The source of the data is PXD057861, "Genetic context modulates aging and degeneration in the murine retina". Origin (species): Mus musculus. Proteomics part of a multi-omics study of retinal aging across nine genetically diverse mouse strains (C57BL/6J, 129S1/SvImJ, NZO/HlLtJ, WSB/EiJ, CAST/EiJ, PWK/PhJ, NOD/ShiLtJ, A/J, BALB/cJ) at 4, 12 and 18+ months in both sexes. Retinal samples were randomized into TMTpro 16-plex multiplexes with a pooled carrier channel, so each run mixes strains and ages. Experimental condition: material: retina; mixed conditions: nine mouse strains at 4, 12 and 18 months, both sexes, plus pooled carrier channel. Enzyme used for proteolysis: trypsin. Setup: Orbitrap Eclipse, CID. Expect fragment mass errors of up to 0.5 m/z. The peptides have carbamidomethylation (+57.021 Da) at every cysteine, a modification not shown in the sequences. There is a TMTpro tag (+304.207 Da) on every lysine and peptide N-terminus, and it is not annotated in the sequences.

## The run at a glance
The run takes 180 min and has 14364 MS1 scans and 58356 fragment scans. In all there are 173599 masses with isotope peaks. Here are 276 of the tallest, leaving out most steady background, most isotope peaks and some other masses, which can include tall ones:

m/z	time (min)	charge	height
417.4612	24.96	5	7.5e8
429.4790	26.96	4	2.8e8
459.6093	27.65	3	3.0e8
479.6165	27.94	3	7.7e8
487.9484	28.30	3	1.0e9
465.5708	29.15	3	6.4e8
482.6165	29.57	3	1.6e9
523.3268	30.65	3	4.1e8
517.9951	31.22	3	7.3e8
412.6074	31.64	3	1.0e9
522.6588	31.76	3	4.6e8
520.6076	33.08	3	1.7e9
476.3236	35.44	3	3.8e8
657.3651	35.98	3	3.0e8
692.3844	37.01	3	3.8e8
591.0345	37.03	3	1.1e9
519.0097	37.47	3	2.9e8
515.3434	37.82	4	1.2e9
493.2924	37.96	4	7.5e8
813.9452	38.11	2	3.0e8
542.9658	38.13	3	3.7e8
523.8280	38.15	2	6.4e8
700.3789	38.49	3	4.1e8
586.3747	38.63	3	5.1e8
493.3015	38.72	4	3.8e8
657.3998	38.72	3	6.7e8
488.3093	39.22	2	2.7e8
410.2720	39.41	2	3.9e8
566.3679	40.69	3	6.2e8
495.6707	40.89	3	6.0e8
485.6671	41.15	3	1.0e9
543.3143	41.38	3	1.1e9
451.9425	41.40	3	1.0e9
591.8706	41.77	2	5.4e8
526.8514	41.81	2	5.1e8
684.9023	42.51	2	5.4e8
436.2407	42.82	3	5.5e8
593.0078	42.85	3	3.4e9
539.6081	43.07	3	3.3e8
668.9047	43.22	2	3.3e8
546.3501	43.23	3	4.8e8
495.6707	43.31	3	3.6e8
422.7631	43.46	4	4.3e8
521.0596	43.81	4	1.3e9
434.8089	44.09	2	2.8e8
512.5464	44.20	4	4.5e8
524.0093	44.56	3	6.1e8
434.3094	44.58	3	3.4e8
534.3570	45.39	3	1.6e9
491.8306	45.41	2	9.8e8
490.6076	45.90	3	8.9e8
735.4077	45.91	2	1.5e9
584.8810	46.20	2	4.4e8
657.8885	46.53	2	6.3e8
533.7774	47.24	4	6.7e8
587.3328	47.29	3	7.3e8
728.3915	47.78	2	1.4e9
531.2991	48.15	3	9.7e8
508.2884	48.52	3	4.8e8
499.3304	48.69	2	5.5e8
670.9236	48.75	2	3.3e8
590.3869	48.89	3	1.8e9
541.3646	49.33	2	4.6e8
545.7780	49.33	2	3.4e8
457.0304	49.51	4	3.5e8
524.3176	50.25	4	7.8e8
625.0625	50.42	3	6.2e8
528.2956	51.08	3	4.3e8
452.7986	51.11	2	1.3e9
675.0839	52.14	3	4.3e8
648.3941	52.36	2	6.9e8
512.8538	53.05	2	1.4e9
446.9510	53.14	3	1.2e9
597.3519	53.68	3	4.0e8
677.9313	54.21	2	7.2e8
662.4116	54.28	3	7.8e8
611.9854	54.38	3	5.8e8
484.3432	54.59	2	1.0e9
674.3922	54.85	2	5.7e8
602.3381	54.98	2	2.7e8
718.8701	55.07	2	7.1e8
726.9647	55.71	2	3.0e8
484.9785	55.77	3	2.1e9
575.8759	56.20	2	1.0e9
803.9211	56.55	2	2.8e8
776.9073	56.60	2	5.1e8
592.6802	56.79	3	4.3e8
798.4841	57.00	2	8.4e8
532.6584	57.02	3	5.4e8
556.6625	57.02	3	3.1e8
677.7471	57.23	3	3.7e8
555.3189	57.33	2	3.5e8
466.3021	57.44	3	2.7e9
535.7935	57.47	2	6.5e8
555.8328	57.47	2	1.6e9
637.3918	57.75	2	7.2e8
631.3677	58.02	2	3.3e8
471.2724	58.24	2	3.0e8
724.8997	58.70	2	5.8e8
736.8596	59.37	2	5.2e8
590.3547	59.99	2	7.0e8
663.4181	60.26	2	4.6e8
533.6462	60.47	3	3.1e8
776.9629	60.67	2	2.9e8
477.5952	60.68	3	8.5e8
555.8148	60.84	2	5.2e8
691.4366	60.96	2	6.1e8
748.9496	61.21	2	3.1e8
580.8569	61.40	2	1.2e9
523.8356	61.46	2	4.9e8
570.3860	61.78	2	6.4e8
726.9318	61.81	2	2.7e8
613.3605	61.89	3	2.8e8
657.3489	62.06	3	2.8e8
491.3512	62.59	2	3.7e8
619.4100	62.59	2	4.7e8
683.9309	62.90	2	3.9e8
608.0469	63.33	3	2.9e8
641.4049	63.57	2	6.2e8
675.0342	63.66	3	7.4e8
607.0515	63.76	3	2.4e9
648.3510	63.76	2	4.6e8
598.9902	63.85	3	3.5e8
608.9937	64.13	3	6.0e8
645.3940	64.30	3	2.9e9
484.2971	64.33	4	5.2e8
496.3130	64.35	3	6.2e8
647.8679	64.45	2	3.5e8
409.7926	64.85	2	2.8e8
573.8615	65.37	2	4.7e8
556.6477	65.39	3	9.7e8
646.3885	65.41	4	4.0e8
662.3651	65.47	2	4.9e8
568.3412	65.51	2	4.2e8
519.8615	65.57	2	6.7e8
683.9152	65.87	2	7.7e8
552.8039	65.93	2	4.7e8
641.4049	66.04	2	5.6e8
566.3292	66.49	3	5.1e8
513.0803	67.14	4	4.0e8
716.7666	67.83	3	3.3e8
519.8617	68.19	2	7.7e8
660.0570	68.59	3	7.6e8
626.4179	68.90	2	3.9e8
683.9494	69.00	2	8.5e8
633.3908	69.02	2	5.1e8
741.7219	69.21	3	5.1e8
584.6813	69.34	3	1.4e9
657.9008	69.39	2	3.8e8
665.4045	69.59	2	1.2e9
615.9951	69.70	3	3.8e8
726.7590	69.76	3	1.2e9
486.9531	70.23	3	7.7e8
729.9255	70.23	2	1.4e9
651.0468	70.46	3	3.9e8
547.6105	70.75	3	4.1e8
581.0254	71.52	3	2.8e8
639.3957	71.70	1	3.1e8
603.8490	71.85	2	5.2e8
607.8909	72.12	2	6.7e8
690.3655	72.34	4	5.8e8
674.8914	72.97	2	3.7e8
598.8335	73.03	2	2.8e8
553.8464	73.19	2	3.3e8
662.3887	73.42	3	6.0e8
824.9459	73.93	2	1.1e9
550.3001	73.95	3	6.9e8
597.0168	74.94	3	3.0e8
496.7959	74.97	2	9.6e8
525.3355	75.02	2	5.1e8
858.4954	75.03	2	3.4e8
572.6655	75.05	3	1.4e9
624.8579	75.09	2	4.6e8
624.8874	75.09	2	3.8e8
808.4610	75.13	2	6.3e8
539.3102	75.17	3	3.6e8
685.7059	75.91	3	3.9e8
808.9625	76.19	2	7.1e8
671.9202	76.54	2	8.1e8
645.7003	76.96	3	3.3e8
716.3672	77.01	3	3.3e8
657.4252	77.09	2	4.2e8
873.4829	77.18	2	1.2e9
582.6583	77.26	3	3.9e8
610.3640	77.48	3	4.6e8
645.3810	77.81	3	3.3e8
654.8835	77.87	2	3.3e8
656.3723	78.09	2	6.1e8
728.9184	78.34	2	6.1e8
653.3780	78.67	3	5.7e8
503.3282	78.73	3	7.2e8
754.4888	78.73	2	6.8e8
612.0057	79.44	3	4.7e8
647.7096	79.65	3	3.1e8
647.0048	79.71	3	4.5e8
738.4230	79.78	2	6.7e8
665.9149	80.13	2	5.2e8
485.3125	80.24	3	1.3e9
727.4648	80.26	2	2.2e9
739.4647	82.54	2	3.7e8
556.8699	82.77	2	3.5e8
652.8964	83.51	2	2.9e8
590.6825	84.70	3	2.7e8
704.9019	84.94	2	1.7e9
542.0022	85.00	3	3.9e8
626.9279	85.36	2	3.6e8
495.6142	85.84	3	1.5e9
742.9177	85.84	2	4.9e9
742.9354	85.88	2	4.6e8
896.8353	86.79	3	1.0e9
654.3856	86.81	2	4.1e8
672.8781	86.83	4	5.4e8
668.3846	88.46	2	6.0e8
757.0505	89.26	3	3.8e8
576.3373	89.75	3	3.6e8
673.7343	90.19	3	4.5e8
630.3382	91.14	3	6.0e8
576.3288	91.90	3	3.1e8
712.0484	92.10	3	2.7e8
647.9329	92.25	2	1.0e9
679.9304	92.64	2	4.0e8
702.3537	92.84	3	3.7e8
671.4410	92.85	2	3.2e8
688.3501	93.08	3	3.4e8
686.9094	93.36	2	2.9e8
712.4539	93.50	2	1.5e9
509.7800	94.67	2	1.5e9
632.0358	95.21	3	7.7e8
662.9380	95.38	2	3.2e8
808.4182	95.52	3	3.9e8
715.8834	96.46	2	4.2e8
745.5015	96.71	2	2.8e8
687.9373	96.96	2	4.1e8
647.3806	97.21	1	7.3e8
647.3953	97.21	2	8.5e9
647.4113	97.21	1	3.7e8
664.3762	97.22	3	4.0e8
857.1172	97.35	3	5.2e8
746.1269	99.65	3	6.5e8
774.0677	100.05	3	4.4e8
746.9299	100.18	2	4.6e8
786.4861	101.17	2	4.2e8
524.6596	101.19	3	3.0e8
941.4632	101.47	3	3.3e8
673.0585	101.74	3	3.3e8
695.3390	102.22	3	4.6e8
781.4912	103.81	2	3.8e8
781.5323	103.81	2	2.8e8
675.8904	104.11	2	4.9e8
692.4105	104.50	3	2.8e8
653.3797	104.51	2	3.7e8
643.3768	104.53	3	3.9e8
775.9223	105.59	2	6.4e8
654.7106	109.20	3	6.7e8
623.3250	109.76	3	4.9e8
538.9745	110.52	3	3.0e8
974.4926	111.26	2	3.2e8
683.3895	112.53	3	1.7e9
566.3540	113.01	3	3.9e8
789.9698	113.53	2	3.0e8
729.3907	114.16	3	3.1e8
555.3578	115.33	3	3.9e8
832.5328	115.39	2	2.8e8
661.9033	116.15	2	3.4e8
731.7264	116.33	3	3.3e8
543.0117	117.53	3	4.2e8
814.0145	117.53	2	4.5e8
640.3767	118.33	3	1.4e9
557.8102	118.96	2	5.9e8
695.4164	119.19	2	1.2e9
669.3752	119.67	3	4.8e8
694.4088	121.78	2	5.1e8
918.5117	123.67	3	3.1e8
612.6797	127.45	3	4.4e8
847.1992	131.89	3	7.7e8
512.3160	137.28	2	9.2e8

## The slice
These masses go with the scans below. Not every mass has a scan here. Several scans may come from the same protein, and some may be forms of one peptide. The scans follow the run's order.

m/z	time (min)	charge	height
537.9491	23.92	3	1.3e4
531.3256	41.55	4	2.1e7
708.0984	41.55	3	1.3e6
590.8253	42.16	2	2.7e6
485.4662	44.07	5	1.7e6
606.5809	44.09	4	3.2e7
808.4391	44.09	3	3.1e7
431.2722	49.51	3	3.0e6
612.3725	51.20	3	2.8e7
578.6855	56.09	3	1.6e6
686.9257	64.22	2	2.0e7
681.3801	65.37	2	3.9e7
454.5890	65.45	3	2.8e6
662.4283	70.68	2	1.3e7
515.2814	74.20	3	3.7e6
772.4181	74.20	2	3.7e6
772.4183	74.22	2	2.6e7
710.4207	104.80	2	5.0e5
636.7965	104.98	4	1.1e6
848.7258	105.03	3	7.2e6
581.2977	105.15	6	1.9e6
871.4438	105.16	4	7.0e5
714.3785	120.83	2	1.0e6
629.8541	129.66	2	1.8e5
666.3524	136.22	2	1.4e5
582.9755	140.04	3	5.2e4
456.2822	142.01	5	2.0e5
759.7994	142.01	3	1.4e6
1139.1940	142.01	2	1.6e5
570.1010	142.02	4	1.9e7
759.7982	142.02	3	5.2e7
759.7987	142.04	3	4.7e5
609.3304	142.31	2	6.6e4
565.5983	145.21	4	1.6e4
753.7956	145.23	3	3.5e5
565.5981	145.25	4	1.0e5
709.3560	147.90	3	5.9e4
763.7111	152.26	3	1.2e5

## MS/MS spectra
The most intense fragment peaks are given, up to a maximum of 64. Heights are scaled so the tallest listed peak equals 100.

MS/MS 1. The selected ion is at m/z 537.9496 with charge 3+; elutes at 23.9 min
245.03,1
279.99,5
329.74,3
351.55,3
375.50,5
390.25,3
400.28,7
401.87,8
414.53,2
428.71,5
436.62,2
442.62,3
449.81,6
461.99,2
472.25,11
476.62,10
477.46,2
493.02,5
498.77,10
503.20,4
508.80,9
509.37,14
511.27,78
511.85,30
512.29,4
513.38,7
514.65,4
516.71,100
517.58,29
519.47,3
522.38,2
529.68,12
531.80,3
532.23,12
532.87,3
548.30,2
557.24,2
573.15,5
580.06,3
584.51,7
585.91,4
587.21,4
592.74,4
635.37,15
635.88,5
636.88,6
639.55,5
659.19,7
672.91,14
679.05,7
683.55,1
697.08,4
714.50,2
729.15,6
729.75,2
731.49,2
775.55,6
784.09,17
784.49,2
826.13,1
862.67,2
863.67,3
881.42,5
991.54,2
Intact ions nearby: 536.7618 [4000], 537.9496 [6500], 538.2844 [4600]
Assigned peaks: none made
Sequence: no reliable match

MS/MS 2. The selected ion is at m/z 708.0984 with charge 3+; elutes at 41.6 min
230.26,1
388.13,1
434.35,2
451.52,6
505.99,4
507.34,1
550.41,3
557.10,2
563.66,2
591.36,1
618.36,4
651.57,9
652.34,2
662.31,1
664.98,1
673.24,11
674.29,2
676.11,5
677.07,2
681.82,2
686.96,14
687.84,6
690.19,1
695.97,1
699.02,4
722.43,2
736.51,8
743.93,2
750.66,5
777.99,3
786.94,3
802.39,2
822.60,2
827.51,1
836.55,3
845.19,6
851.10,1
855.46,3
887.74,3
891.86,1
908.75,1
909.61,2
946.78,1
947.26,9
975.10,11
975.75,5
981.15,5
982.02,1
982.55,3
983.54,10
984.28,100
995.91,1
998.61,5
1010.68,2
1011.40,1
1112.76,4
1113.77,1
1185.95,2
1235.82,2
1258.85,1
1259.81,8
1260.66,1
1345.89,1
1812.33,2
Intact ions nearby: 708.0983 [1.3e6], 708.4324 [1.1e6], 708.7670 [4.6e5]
Assigned peaks: 451.52: y1, 651.57: y3, 750.66: y4, 887.74: y5, 1112.76: y8, 557.10: y8²⁺, 845.19: y11²⁺, 1010.68: b4, 505.99: b4²⁺, 1235.82: b7, 618.36: b7²⁺, 686.96: b8²⁺, 736.51: b9²⁺, 786.94: b10²⁺, 777.99: b10-H2O²⁺, 1113.77: y8 iso1
Sequence: ESGKPGAHVTVK, 0.99
Source protein: Heterogeneous nuclear ribonucleoproteins A2/B1 (Hnrnpa2b1, O88569)

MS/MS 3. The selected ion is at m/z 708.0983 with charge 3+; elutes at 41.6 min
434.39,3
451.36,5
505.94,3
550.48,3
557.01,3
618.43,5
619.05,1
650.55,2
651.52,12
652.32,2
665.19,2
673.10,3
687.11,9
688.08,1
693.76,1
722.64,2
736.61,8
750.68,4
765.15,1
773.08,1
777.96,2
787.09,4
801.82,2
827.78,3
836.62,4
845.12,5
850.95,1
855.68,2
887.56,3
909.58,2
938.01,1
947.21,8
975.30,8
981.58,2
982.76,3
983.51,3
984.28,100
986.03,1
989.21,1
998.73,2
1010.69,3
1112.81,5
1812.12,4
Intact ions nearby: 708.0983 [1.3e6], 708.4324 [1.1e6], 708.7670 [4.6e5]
The same precursor as scan 2 and at about the same time. Shared peaks include that scan's b10²⁺, y1, y3, y4, y5, y8, y8²⁺ and y11²⁺.
Assigned peaks: 451.36: y1, 550.48: y2, 651.52: y3, 750.68: y4, 887.56: y5, 1112.81: y8, 557.01: y8²⁺, 845.12: y11²⁺, 1010.69: b4, 505.94: b4²⁺, 618.43: b7²⁺, 687.11: b8²⁺, 736.61: b9²⁺, 787.09: b10²⁺, 998.73: y7-NH3, 827.78: b11-H2O²⁺, 982.76: a4
Sequence: ESGKPGAHVTVK, 0.99
Source protein: Heterogeneous nuclear ribonucleoproteins A2/B1 (Hnrnpa2b1, O88569)

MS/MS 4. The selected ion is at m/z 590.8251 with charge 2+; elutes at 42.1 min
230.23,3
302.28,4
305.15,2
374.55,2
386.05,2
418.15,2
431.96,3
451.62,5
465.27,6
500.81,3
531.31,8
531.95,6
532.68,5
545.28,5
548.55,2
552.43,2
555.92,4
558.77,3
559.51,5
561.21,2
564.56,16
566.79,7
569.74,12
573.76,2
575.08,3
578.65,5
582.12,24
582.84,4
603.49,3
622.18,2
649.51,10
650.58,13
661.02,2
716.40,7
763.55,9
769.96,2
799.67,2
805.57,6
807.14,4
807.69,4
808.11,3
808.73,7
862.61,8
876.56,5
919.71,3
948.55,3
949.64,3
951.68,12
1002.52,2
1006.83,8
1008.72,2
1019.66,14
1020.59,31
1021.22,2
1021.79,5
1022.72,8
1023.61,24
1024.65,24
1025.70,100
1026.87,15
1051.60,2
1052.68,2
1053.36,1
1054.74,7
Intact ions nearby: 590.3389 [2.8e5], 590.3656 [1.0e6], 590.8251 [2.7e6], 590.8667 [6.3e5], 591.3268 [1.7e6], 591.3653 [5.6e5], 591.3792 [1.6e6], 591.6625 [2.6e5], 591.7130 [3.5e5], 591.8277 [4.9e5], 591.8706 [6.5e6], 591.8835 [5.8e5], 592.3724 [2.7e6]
Assigned peaks: 603.49: y6, 716.40: y7, 465.27: b1, 649.51: b3, 763.55: b4, 862.61: b5, 919.71: b6, 1006.83: b7, 582.12: prec-H2O²⁺
Sequence: CIANVGSR, 0.90
Source protein: AP-2 complex subunit alpha-1 (Ap2a1, P17426) (or a close relative)

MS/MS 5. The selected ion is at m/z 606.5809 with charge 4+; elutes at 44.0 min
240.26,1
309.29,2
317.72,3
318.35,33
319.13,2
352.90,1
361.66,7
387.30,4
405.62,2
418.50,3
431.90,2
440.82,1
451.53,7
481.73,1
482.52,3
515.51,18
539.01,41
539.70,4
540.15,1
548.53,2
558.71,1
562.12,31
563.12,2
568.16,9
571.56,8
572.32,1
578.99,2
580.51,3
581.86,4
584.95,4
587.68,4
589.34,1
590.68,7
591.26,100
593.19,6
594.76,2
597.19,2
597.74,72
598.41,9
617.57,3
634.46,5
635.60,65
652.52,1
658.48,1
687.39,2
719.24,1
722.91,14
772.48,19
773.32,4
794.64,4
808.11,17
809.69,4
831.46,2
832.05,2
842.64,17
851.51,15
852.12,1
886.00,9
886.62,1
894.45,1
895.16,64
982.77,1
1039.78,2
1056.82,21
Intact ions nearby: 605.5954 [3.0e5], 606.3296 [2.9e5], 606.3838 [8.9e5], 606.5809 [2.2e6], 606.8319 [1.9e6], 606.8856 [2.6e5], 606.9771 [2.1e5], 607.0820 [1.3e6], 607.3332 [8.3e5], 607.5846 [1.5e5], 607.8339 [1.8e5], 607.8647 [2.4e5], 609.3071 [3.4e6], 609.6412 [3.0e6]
Assigned peaks: 451.53: y1, 635.60: y3, 318.35: y3²⁺, 809.69: y5, 405.62: y5²⁺, 587.68: b9²⁺, 687.39: b11²⁺, 722.91: b12²⁺, 808.11: b14²⁺, 851.51: b15²⁺, 895.16: b16²⁺, 842.64: b15-H2O²⁺, 886.00: b16-H2O²⁺
Sequence: GEATAERPGEAAVASSPSK, 0.99
Source protein: Myristoylated alanine-rich C-kinase substrate (Marcks, P26645)

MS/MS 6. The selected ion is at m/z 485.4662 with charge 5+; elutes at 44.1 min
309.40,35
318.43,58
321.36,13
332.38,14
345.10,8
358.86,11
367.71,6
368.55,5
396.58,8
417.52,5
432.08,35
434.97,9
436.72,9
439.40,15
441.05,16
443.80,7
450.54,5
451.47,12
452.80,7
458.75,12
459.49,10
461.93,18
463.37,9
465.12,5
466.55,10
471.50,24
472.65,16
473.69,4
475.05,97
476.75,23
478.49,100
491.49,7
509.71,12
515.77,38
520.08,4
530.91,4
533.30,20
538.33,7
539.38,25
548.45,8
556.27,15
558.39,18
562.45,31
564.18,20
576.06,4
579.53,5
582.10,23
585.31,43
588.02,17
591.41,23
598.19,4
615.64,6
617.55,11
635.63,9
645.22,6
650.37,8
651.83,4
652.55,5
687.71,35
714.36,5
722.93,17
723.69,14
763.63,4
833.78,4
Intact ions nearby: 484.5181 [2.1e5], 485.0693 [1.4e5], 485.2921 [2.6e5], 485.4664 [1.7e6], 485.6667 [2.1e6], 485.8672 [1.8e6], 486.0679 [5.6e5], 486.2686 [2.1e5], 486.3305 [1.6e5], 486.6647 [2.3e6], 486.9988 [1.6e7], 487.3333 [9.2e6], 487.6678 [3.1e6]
The same neutral mass as scan 5, in a different charge state and at about the same time. Recurring here: that scan's b11²⁺, b12²⁺, y1 and y3²⁺.
Assigned peaks: 451.47: y1, 538.33: y2, 318.43: y3²⁺, 564.18: y14³⁺, 562.45: b3, 651.83: b10²⁺, 687.71: b11²⁺, 722.93: b12²⁺, 463.37: a2
Sequence: GEATAERPGEAAVASSPSK, 0.99
Source protein: Myristoylated alanine-rich C-kinase substrate (Marcks, P26645)

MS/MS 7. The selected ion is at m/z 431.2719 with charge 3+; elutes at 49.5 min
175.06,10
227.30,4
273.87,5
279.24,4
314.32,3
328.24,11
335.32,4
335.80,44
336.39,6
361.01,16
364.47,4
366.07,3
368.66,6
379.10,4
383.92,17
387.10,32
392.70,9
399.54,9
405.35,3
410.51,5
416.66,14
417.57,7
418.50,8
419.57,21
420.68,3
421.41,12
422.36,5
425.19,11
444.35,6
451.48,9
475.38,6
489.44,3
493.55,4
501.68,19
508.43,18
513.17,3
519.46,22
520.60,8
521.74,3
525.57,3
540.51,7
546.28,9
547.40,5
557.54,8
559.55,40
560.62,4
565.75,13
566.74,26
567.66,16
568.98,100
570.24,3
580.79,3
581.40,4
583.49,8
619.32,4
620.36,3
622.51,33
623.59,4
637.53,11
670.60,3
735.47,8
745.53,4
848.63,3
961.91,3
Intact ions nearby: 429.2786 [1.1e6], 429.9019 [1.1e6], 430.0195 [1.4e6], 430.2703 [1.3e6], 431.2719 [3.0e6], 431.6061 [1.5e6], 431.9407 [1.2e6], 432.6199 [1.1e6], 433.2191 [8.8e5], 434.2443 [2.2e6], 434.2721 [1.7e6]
Assigned peaks: 175.06: y1, 444.35: y3, 557.54: y4, 279.24: y4²⁺, 670.60: y5, 335.80: y5²⁺, 622.51: b2, 735.47: b3, 848.63: b4, 559.55: b6²⁺, 623.59: b2 iso1
Sequence: MWLLLRR, 0.95
Source protein: Twinkle mtDNA helicase (Twnk, Q8CIW5)

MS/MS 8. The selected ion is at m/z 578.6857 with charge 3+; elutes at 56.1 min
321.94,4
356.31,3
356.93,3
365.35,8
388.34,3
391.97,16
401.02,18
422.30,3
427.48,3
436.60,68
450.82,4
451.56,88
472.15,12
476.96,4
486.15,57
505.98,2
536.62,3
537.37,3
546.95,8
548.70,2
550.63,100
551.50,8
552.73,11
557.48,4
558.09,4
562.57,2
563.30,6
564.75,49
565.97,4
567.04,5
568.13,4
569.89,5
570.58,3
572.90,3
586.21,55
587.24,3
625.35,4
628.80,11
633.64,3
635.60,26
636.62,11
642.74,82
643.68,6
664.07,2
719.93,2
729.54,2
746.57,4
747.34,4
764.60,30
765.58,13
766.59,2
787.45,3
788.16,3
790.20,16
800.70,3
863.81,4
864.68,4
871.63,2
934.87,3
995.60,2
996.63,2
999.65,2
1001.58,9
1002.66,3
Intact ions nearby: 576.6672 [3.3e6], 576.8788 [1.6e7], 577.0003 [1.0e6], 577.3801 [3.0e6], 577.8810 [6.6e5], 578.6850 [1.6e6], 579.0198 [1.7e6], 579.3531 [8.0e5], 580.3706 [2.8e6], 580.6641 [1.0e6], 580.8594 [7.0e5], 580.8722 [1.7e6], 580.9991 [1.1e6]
Assigned peaks: 451.56: y1, 564.75: y2, 635.60: y3, 764.60: y4, 863.81: y5, 934.87: y6, 546.95: y8²⁺, 729.54: b4, 800.70: b5, 401.02: b5²⁺, 871.63: b6, 436.60: b6²⁺, 486.15: b7²⁺, 550.63: b8²⁺, 586.21: b9²⁺, 391.97: b5-H2O²⁺, 642.74: b10²⁺ or b3, 636.62: y3 iso1, 765.58: y4 iso1
Sequence: VTHSAAVEALK, 0.99
Source protein: Disks large homolog 4 (Dlg4, Q62108)

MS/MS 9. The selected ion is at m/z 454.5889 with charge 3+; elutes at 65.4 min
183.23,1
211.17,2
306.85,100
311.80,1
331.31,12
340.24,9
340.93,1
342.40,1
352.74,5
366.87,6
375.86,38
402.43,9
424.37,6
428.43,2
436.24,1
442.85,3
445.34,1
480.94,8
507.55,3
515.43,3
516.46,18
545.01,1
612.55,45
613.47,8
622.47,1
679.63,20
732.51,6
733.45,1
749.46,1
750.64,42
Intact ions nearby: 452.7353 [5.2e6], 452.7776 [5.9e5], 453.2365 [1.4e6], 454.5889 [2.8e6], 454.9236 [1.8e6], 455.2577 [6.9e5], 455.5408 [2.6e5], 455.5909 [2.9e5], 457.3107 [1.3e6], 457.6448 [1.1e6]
Assigned peaks: 331.31: y3, 402.43: y4, 515.43: y5, 612.55: y6, 306.85: y6²⁺, 679.63: b4, 340.24: b4²⁺, 750.64: b5, 375.86: b5²⁺, 424.37: b6²⁺, 480.94: b7²⁺, 516.46: b8²⁺, 732.51: b5-H2O, 366.87: b5-H2O²⁺, 613.47: y6 iso1, 733.45: b5-H2O iso1
Sequence: MADGAPLAGVR, 0.99
Source protein: Synaptic vesicle glycoprotein 2A (Sv2a, Q9JIS5)

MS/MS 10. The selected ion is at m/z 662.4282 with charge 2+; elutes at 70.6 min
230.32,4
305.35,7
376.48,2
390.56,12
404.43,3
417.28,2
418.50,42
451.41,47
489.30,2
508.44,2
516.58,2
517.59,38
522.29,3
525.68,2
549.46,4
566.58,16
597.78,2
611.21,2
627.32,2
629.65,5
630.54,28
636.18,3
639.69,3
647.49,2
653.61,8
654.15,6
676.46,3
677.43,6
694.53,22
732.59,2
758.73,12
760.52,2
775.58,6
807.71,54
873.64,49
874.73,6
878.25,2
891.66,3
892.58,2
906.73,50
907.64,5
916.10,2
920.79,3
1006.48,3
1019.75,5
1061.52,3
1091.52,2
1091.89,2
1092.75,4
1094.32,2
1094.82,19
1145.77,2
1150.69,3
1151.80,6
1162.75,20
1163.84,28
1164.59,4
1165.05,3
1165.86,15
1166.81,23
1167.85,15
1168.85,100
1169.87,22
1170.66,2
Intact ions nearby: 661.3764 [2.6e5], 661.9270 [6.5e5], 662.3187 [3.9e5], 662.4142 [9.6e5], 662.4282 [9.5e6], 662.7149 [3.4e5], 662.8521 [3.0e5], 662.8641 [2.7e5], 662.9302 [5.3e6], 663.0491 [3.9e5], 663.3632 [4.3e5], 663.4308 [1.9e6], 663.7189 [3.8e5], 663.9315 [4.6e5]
Assigned peaks: 451.41: y1, 694.53: y4, 807.71: y5, 920.79: y6, 404.43: b1, 517.59: b2, 630.54: b3, 873.64: b6, 676.46: y4-H2O, 677.43: y4-NH3, 376.48: a1, 653.61: prec-H2O²⁺, 874.73: b6 iso1
Sequence: VILDGAK, 0.80
Source protein: Protein jagged-1 (Jag1, Q9QXX0), if the peptide is right

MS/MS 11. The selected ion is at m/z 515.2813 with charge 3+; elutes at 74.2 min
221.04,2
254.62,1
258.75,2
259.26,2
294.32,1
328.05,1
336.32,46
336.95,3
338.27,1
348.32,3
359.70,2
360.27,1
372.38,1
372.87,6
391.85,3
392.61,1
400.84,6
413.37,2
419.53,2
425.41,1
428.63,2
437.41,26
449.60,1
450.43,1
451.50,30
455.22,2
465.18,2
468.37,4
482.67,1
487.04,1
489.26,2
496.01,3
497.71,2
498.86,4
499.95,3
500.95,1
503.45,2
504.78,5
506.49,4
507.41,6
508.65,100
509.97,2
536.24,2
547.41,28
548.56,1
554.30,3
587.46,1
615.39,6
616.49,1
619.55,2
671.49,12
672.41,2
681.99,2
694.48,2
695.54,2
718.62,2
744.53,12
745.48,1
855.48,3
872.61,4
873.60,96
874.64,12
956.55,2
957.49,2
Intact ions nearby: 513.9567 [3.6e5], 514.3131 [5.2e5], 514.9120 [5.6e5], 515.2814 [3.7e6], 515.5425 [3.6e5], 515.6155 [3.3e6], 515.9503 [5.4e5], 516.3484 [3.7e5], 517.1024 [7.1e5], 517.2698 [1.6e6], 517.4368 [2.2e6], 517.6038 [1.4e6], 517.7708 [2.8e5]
Assigned peaks: 451.50: y1, 508.65: y2, 671.49: y3, 336.32: y3²⁺, 400.84: y4²⁺, 468.37: b1, 615.39: b2, 744.53: b3, 873.60: b4, 437.41: b4²⁺, 547.41: b6²⁺, 391.85: y4-H2O²⁺, 855.48: b4-H2O, 616.49: b2 iso1, 672.41: y3 iso1, 745.48: b3 iso1, 874.64: b4 iso1
Sequence: YFEEYGK, 0.99
Source protein: Heterogeneous nuclear ribonucleoproteins A2/B1 (Hnrnpa2b1, O88569)

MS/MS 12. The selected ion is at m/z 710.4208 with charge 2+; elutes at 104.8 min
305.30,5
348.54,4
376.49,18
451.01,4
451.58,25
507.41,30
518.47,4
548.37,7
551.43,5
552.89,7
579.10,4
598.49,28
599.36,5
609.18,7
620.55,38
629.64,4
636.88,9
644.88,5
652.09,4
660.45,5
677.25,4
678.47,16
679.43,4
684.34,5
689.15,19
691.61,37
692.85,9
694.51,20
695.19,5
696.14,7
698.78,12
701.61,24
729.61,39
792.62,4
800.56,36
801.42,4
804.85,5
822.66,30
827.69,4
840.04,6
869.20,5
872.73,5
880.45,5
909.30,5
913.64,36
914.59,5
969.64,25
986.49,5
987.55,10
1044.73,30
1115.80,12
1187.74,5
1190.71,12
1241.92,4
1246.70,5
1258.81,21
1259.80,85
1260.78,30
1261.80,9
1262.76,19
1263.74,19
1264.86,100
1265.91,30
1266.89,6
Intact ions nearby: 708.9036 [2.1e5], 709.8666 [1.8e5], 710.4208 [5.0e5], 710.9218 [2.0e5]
Assigned peaks: 451.58: y1, 598.49: y2, 729.61: y3, 800.56: y4, 913.64: y5, 1044.73: y6, 376.49: b1, 507.41: b2, 620.55: b3, 691.61: b4, 822.66: b5, 969.64: b6, 348.54: a1, 701.61: prec-H2O²⁺, 599.36: y2 iso1, 801.42: y4 iso1, 914.59: y5 iso1
Sequence: AMLAMFK, 0.99
Source protein: Visual pigment-like receptor peropsin (Rrh, O35214)

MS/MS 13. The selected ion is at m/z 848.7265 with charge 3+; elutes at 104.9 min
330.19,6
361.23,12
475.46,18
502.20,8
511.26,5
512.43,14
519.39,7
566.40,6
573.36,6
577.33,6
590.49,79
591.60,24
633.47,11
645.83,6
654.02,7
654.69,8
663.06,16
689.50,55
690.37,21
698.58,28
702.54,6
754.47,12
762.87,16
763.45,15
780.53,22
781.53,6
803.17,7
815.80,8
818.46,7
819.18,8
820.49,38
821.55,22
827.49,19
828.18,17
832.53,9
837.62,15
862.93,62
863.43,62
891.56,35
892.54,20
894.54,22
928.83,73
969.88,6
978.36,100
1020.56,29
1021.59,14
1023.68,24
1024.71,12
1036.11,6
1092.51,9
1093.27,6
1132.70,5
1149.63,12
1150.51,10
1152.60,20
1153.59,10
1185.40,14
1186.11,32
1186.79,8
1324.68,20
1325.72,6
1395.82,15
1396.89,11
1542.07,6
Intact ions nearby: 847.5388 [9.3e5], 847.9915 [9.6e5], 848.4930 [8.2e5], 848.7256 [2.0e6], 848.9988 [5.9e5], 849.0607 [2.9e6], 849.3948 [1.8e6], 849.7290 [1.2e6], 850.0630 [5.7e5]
Assigned peaks: 361.23: y2, 475.46: y3, 590.49: y4, 689.50: y5, 820.49: y6, 891.56: y7, 1020.56: y8, 1149.63: y9, 519.39: b2, 633.47: b3, 780.53: b4, 894.54: b5, 1023.68: b6, 512.43: b6²⁺, 1152.60: b7, 1324.68: b9, 663.06: b9²⁺, 1395.82: b10, 698.58: b10²⁺, 762.87: b11²⁺, 827.49: b12²⁺, 862.93: b13²⁺, 928.83: b14²⁺, 978.36: b15²⁺, 1092.51: b17²⁺, 573.36: y4-NH3, 566.40: y9-H2O²⁺, 654.02: b9-H2O²⁺, 818.46: b12-H2O²⁺, 591.60: y4 iso1, 690.37: y5 iso1, 781.53: b4 iso1, 821.55: y6 iso1, 892.54: y7 iso1, 1021.59: y8 iso1, 1024.71: b6 iso1, 1150.51: y9 iso1, 1153.59: b7 iso1, 1325.72: b9 iso1, 1396.89: b10 iso1
Sequence: TLNFNEEGDAEEAMVDNWR, 0.99
Source protein: Carbonic anhydrase 2 (Ca2, P00920)

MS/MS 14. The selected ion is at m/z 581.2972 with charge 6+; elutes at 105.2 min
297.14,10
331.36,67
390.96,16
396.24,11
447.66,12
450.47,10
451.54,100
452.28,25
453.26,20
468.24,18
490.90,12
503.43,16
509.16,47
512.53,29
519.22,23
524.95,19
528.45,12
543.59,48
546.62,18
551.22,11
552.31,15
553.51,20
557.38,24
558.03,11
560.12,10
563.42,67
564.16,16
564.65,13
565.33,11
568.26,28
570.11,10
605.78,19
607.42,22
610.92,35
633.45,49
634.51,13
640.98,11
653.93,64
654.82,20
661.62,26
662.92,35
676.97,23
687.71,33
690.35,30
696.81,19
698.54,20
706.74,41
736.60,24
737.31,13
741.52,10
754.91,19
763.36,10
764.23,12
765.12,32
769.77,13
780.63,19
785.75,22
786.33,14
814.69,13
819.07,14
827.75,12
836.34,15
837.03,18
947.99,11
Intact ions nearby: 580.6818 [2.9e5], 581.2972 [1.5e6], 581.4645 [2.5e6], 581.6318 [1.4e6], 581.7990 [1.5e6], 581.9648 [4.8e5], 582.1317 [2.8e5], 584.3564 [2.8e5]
Against scan 13, the neutral mass is about 938.58 Da heavier. Recurring here: scan 13's b3, b4 and b12²⁺.
Assigned peaks: 451.54: y1, 661.62: y3, 331.36: y3²⁺, 765.12: y10²⁺, 610.92: y13³⁺, 653.93: y14³⁺, 633.45: b3, 780.63: b4, 827.75: b12²⁺, 634.51: b3 iso1
Sequence: TLNFNEEGDAEEAMVDNWRPAQPLK, 0.98
Source protein: Carbonic anhydrase 2 (Ca2, P00920)

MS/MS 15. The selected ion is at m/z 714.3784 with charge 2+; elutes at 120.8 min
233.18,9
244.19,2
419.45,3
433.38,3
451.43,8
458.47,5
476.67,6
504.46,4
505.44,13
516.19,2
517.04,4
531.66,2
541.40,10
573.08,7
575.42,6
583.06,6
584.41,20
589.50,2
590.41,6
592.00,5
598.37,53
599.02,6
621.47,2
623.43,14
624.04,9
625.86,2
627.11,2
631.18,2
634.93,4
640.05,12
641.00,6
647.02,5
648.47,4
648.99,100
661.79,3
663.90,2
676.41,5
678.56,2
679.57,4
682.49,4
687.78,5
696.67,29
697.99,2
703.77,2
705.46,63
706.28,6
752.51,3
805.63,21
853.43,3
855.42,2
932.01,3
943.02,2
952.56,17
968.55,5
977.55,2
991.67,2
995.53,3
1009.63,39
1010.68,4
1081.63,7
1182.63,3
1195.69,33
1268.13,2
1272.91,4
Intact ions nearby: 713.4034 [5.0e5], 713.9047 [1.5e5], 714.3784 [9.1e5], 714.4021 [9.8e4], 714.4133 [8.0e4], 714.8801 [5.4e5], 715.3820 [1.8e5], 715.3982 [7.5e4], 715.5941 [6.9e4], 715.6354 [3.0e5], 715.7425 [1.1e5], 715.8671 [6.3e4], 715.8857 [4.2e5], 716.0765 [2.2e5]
Assigned peaks: 233.18: y2, 419.45: y3, 623.43: y5, 752.51: y6, 853.43: y7, 995.53: y9, 433.38: b1, 504.46: b2, 575.42: b3, 676.41: b4, 805.63: b5, 952.56: b6, 1009.63: b7, 1195.69: b8, 977.55: y9-H2O, 991.67: b7-H2O, 648.47: a4, 705.46: prec-H2O²⁺, 1010.68: b7 iso1
Sequence: QAATEFGWTL, 0.99
Source protein: 6-phosphogluconate dehydrogenase, decarboxylating (Pgd, Q9DCD0)

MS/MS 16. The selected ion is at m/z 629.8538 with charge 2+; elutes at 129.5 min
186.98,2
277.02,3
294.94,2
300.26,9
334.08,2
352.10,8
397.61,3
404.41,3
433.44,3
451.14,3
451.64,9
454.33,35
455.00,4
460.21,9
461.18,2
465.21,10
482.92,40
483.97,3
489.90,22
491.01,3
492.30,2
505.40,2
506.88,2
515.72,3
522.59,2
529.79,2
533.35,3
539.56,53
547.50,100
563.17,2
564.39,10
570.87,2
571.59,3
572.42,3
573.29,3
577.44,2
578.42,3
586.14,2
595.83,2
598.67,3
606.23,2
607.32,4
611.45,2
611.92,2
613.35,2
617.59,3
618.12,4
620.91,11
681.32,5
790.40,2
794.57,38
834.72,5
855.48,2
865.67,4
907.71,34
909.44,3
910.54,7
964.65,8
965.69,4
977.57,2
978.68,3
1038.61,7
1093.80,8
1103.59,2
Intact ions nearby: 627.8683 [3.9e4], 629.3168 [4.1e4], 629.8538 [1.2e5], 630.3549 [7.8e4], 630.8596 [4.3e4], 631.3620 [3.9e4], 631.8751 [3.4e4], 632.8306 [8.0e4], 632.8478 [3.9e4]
Assigned peaks: 352.10: y3, 465.21: y4, 578.42: y5, 855.48: y8, 404.41: b1, 681.32: b4, 794.57: b5, 907.71: b6, 964.65: b7, 1093.80: b8, 433.44: a2, 620.91: prec-H2O²⁺, 965.69: b7 iso1
Sequence: VGGYILGEF, 0.99
Source protein: AP-2 complex subunit alpha-1 (Ap2a1, P17426) (or a close relative)

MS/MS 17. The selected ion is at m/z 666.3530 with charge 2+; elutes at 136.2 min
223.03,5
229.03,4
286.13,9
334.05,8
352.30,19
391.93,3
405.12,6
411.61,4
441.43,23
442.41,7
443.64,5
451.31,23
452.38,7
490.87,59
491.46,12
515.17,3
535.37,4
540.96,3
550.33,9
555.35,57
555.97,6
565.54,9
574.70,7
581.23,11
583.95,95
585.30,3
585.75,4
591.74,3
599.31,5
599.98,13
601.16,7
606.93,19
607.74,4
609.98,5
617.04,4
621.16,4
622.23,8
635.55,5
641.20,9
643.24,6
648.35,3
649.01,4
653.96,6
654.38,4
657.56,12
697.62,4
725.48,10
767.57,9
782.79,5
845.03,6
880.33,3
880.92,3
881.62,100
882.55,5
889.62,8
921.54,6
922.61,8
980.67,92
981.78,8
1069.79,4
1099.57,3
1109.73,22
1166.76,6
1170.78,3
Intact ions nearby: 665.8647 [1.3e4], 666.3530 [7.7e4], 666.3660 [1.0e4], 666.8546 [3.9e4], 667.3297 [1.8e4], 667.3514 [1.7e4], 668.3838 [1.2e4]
Assigned peaks: 352.30: y3, 451.31: y4, 550.33: y5, 767.57: y7, 452.38: b1, 565.54: b2, 725.48: b3, 881.62: b5, 980.67: b6, 1109.73: b7, 1166.76: b8, 697.62: a3, 657.56: prec-H2O²⁺, 882.55: b5 iso1, 981.78: b6 iso1
Sequence: FLCGVVEGF, 0.99
Source protein: Protein O-GlcNAcase (Oga, Q9EQQ9)

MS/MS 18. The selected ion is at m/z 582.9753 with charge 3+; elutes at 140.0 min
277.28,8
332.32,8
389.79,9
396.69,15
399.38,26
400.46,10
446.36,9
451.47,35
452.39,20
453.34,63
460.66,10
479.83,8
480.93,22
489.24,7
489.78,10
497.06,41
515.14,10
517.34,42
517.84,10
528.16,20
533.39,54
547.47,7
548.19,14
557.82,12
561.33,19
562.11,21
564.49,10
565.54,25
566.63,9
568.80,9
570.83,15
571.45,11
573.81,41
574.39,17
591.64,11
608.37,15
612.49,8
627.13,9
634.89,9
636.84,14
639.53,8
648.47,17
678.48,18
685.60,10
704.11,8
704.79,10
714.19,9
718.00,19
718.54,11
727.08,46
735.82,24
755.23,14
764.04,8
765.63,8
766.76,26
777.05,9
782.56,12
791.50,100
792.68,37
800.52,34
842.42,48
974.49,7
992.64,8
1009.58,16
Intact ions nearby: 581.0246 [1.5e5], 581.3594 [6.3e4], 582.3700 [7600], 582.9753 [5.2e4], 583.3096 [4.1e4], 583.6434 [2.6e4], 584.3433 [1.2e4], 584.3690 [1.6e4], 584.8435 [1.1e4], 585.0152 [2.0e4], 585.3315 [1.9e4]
Assigned peaks: 277.28: y2, 608.37: y5, 842.42: y7, 565.54: b2, 678.48: b3, 453.34: b6²⁺, 992.64: b7, 497.06: b7²⁺, 570.83: b8²⁺, 685.60: b10²⁺, 800.52: b12²⁺, 547.47: b2-H2O, 727.08: b11-H2O²⁺, 791.50: b12-H2O²⁺, 735.82: b4 or b11²⁺, 566.63: b2 iso1
Sequence: LFIGGLSFETTEE, 0.90
Source protein: Heterogeneous nuclear ribonucleoproteins A2/B1 (Hnrnpa2b1, O88569)

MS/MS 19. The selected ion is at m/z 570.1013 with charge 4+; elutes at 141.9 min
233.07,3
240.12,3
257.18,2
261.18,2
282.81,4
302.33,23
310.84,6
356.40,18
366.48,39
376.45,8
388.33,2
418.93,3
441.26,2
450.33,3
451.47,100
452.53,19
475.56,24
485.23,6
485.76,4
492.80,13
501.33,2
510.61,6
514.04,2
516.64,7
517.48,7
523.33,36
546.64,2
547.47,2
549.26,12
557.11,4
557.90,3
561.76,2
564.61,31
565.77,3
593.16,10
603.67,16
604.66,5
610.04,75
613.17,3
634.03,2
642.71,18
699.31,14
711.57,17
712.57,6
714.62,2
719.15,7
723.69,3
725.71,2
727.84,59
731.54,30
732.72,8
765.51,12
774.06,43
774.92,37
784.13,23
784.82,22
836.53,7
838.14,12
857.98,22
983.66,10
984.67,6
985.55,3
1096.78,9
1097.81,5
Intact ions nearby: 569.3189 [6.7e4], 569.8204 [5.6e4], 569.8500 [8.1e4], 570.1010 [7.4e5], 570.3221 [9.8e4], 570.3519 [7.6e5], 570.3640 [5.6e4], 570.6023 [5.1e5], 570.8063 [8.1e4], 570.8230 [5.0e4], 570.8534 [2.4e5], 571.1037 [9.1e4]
Assigned peaks: 451.47: y1, 564.61: y2, 711.57: y3, 356.40: y3²⁺, 774.06: y12²⁺, 838.14: y13²⁺, 376.45: b1, 475.56: b2, 603.67: b3, 302.33: b3²⁺, 731.54: b4, 366.48: b4²⁺, 593.16: b9²⁺, 642.71: b10²⁺, 699.31: b11²⁺, 727.84: b12²⁺, 784.13: b13²⁺, 857.98: b14²⁺, 714.62: b4-NH3, 983.66: b7-NH3, 1096.78: b8-NH3, 452.53: y1 iso1, 565.77: y2 iso1, 604.66: b3 iso1, 712.57: y3 iso1, 732.72: b4 iso1, 984.67: b7-NH3 iso1, 1097.81: b8-NH3 iso1
Sequence: AVQQPDGLAVLGIFLK, 0.99
Source protein: Carbonic anhydrase 2 (Ca2, P00920)

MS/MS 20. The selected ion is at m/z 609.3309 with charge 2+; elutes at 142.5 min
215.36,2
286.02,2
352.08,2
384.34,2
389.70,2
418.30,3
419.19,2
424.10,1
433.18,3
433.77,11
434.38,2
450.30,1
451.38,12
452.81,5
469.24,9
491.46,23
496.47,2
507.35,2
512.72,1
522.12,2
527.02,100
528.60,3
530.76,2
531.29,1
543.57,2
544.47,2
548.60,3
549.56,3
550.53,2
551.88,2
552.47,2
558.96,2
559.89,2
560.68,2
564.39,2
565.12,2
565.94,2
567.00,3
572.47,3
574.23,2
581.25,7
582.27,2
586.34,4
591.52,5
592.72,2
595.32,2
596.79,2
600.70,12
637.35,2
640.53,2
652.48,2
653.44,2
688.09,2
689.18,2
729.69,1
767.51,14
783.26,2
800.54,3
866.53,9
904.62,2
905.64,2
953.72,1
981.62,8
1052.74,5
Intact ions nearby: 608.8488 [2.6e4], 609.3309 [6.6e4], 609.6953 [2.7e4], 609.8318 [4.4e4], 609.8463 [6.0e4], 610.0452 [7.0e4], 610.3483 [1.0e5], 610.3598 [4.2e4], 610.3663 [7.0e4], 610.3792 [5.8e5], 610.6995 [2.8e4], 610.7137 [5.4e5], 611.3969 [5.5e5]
Assigned peaks: 451.38: y4, 800.54: y6, 418.30: b1, 581.25: b2, 767.51: b3, 866.53: b4, 981.62: b5, 1052.74: b6, 433.18: y4-H2O, 600.70: prec-H2O²⁺, 582.27: b2 iso1
Sequence: LYWVDAF, 0.99
Source protein: Prolow-density lipoprotein receptor-related protein 1 (Lrp1, Q91ZX7) (or a close relative)

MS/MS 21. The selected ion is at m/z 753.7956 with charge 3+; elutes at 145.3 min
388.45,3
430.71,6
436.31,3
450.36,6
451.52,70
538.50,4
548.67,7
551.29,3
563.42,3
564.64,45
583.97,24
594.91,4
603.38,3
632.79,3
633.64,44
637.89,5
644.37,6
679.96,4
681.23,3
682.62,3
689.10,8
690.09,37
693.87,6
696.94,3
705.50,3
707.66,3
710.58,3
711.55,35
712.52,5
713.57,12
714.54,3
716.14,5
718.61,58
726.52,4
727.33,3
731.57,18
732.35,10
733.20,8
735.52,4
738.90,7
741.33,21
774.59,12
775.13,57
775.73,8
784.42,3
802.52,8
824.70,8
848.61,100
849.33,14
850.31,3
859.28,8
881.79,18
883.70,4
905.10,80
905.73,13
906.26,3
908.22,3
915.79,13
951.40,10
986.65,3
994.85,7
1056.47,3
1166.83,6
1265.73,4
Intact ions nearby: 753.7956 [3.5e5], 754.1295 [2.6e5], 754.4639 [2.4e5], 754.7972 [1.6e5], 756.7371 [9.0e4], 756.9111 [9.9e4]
Relative to scan 19, this peptide measures about 18.01 Da lighter. The peaks in common include scan 19's b3, b4, y1, y2 and y3. Moved by the same mass, divided by the ion's charge: that scan's b9²⁺ to 583.97, b10²⁺ to 633.64, b11²⁺ to 690.09, b12²⁺ to 718.61, b13²⁺ to 775.13.
Assigned peaks: 451.52: y1, 564.64: y2, 711.55: y3, 824.70: y4, 881.79: y5, 994.85: y6, 603.38: b3, 731.57: b4, 548.67: b8²⁺, 1166.83: b9, 583.97: b9²⁺, 1265.73: b10, 633.64: b10²⁺, 690.09: b11²⁺, 718.61: b12²⁺, 775.13: b13²⁺, 848.61: b14²⁺, 905.10: b15²⁺, 713.57: b4-H2O, 712.52: y3 iso1
Sequence: AVQQPD[-18.0106]GLAVLGIFLK, 0.85
Source protein: Carbonic anhydrase 2 (Ca2, P00920)

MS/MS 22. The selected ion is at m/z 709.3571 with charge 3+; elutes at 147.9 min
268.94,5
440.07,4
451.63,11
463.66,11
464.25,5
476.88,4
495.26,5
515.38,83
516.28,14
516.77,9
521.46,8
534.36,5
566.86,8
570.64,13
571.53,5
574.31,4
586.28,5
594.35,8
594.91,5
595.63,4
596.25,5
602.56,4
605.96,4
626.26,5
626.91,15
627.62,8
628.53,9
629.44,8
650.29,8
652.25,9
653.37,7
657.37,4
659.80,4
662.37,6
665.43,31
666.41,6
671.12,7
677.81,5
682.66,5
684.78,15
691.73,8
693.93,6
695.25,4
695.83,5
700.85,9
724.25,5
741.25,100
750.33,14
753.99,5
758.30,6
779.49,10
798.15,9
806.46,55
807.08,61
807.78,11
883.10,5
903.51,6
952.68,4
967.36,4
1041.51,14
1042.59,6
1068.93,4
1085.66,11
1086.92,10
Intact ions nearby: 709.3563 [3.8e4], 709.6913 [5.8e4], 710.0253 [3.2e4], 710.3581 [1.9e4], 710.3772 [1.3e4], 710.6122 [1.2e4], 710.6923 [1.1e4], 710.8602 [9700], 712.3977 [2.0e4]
Assigned peaks: 515.38: y5, 628.53: y6, 1085.66: y10, 594.35: b3, 665.43: b4, 779.49: b5, 1041.51: b7, 650.29: b9²⁺, 750.33: b11²⁺, 806.46: b12²⁺, 741.25: y7 or b11-H2O²⁺, 516.28: y5 iso1, 666.41: b4 iso1, 1042.59: b7 iso1
Sequence: AAFANFDPCSLLPGNLD, 0.90
Source protein: Carbonic anhydrase 2 (Ca2, P00920)

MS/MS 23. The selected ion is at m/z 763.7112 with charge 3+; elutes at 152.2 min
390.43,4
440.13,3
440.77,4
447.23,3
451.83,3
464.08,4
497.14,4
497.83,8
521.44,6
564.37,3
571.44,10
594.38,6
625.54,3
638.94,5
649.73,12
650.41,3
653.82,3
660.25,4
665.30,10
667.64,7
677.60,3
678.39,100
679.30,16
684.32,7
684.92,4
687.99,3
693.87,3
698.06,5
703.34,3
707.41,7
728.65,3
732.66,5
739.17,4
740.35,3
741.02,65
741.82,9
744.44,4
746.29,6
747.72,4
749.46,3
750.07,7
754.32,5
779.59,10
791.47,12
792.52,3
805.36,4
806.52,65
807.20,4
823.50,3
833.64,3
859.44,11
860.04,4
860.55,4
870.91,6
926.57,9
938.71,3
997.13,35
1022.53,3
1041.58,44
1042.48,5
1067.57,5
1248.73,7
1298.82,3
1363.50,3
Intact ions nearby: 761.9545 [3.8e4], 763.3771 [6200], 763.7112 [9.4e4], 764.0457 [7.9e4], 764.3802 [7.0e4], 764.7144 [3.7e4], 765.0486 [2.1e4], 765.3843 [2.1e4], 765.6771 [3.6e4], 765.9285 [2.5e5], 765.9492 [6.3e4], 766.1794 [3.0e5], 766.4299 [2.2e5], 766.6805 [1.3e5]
Compared with scan 22, the neutral mass is about 163.06 Da heavier. Shared peaks include that scan's b3, b5, b7, b11²⁺ and b12²⁺. Shifted by that mass: scan 22's y5 to 678.39 (y6 here), y6 to 791.47 (y7 here), y10 to 1248.73 (y11 here).
Assigned peaks: 678.39: y6, 791.47: y7, 1248.73: y11, 594.38: b3, 779.59: b5, 926.57: b6, 1041.58: b7, 1298.82: b9, 649.73: b9²⁺, 750.07: b11²⁺, 806.52: b12²⁺, 997.13: b16²⁺, 741.02: b11-H2O²⁺, 679.30: y6 iso1, 792.52: y7 iso1, 1042.48: b7 iso1
Sequence: AAFANFDPCSLLPGNLDY, 0.99
Source protein: Carbonic anhydrase 2 (Ca2, P00920)

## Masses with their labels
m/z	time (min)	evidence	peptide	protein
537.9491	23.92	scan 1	no label	-
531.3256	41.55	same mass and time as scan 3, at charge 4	ESGKPGAHVTVK	Hnrnpa2b1
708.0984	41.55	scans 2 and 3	ESGKPGAHVTVK	Hnrnpa2b1
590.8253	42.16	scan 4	CIANVGSR	Ap2a1 (or a close relative)
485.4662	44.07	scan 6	GEATAERPGEAAVASSPSK	Marcks
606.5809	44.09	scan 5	GEATAERPGEAAVASSPSK	Marcks
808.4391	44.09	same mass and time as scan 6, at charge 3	GEATAERPGEAAVASSPSK	Marcks
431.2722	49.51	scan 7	MWLLLRR	Twnk
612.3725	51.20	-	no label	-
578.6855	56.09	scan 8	VTHSAAVEALK	Dlg4
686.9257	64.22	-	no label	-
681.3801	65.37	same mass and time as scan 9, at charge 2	MADGAPLAGVR	Sv2a
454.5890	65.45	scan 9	MADGAPLAGVR	Sv2a
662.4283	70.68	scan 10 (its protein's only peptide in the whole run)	VILDGAK (uncertain)	Jag1, if the peptide is right (rests on one peptide)
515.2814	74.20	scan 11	YFEEYGK	Hnrnpa2b1
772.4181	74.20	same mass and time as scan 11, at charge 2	YFEEYGK	Hnrnpa2b1
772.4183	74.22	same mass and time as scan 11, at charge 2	YFEEYGK	Hnrnpa2b1
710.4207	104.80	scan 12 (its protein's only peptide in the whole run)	AMLAMFK	Rrh (rests on one peptide)
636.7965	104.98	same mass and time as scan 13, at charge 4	TLNFNEEGDAEEAMVDNWR	Ca2
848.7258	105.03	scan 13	TLNFNEEGDAEEAMVDNWR	Ca2
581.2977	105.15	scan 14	TLNFNEEGDAEEAMVDNWRPAQPLK	Ca2
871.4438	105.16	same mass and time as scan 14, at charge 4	TLNFNEEGDAEEAMVDNWRPAQPLK	Ca2
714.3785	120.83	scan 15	QAATEFGWTL	Pgd
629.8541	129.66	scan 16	VGGYILGEF	Ap2a1 (or a close relative)
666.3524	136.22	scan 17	FLCGVVEGF	Oga
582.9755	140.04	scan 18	LFIGGLSFETTEE	Hnrnpa2b1
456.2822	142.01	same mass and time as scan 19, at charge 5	AVQQPDGLAVLGIFLK	Ca2
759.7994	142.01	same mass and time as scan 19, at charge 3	AVQQPDGLAVLGIFLK	Ca2
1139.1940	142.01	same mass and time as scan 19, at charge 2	AVQQPDGLAVLGIFLK	Ca2
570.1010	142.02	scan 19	AVQQPDGLAVLGIFLK	Ca2
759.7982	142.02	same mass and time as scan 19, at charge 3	AVQQPDGLAVLGIFLK	Ca2
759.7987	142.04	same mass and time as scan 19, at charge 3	AVQQPDGLAVLGIFLK	Ca2
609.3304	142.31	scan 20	LYWVDAF	Lrp1 (or a close relative)
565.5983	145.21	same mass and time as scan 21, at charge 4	AVQQPD[-18.0106]GLAVLGIFLK	Ca2
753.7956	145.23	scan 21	AVQQPD[-18.0106]GLAVLGIFLK	Ca2
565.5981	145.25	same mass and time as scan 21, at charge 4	AVQQPD[-18.0106]GLAVLGIFLK	Ca2
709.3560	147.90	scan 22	AAFANFDPCSLLPGNLD	Ca2
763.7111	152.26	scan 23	AAFANFDPCSLLPGNLDY	Ca2

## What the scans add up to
- Scans 2, 3, 11 and 18: 3 peptides of Heterogeneous nuclear ribonucleoproteins A2/B1 (Hnrnpa2b1, O88569). These scans cover residues 23-35, 101-112 and 131-137 of its 353 residues.
- Scans 4 and 16: 2 peptides of AP-2 complex subunit alpha-1 (Ap2a1, P17426). These scans cover residues 134-141 and 499-507 of its 977 residues. Each could also come from a close relative.
- Scans 13, 14, 19, 21, 22 and 23: 5 peptides of Carbonic anhydrase 2 (Ca2, P00920). These scans cover residues 133-148, 173-190 and 227-251 of its 260 residues.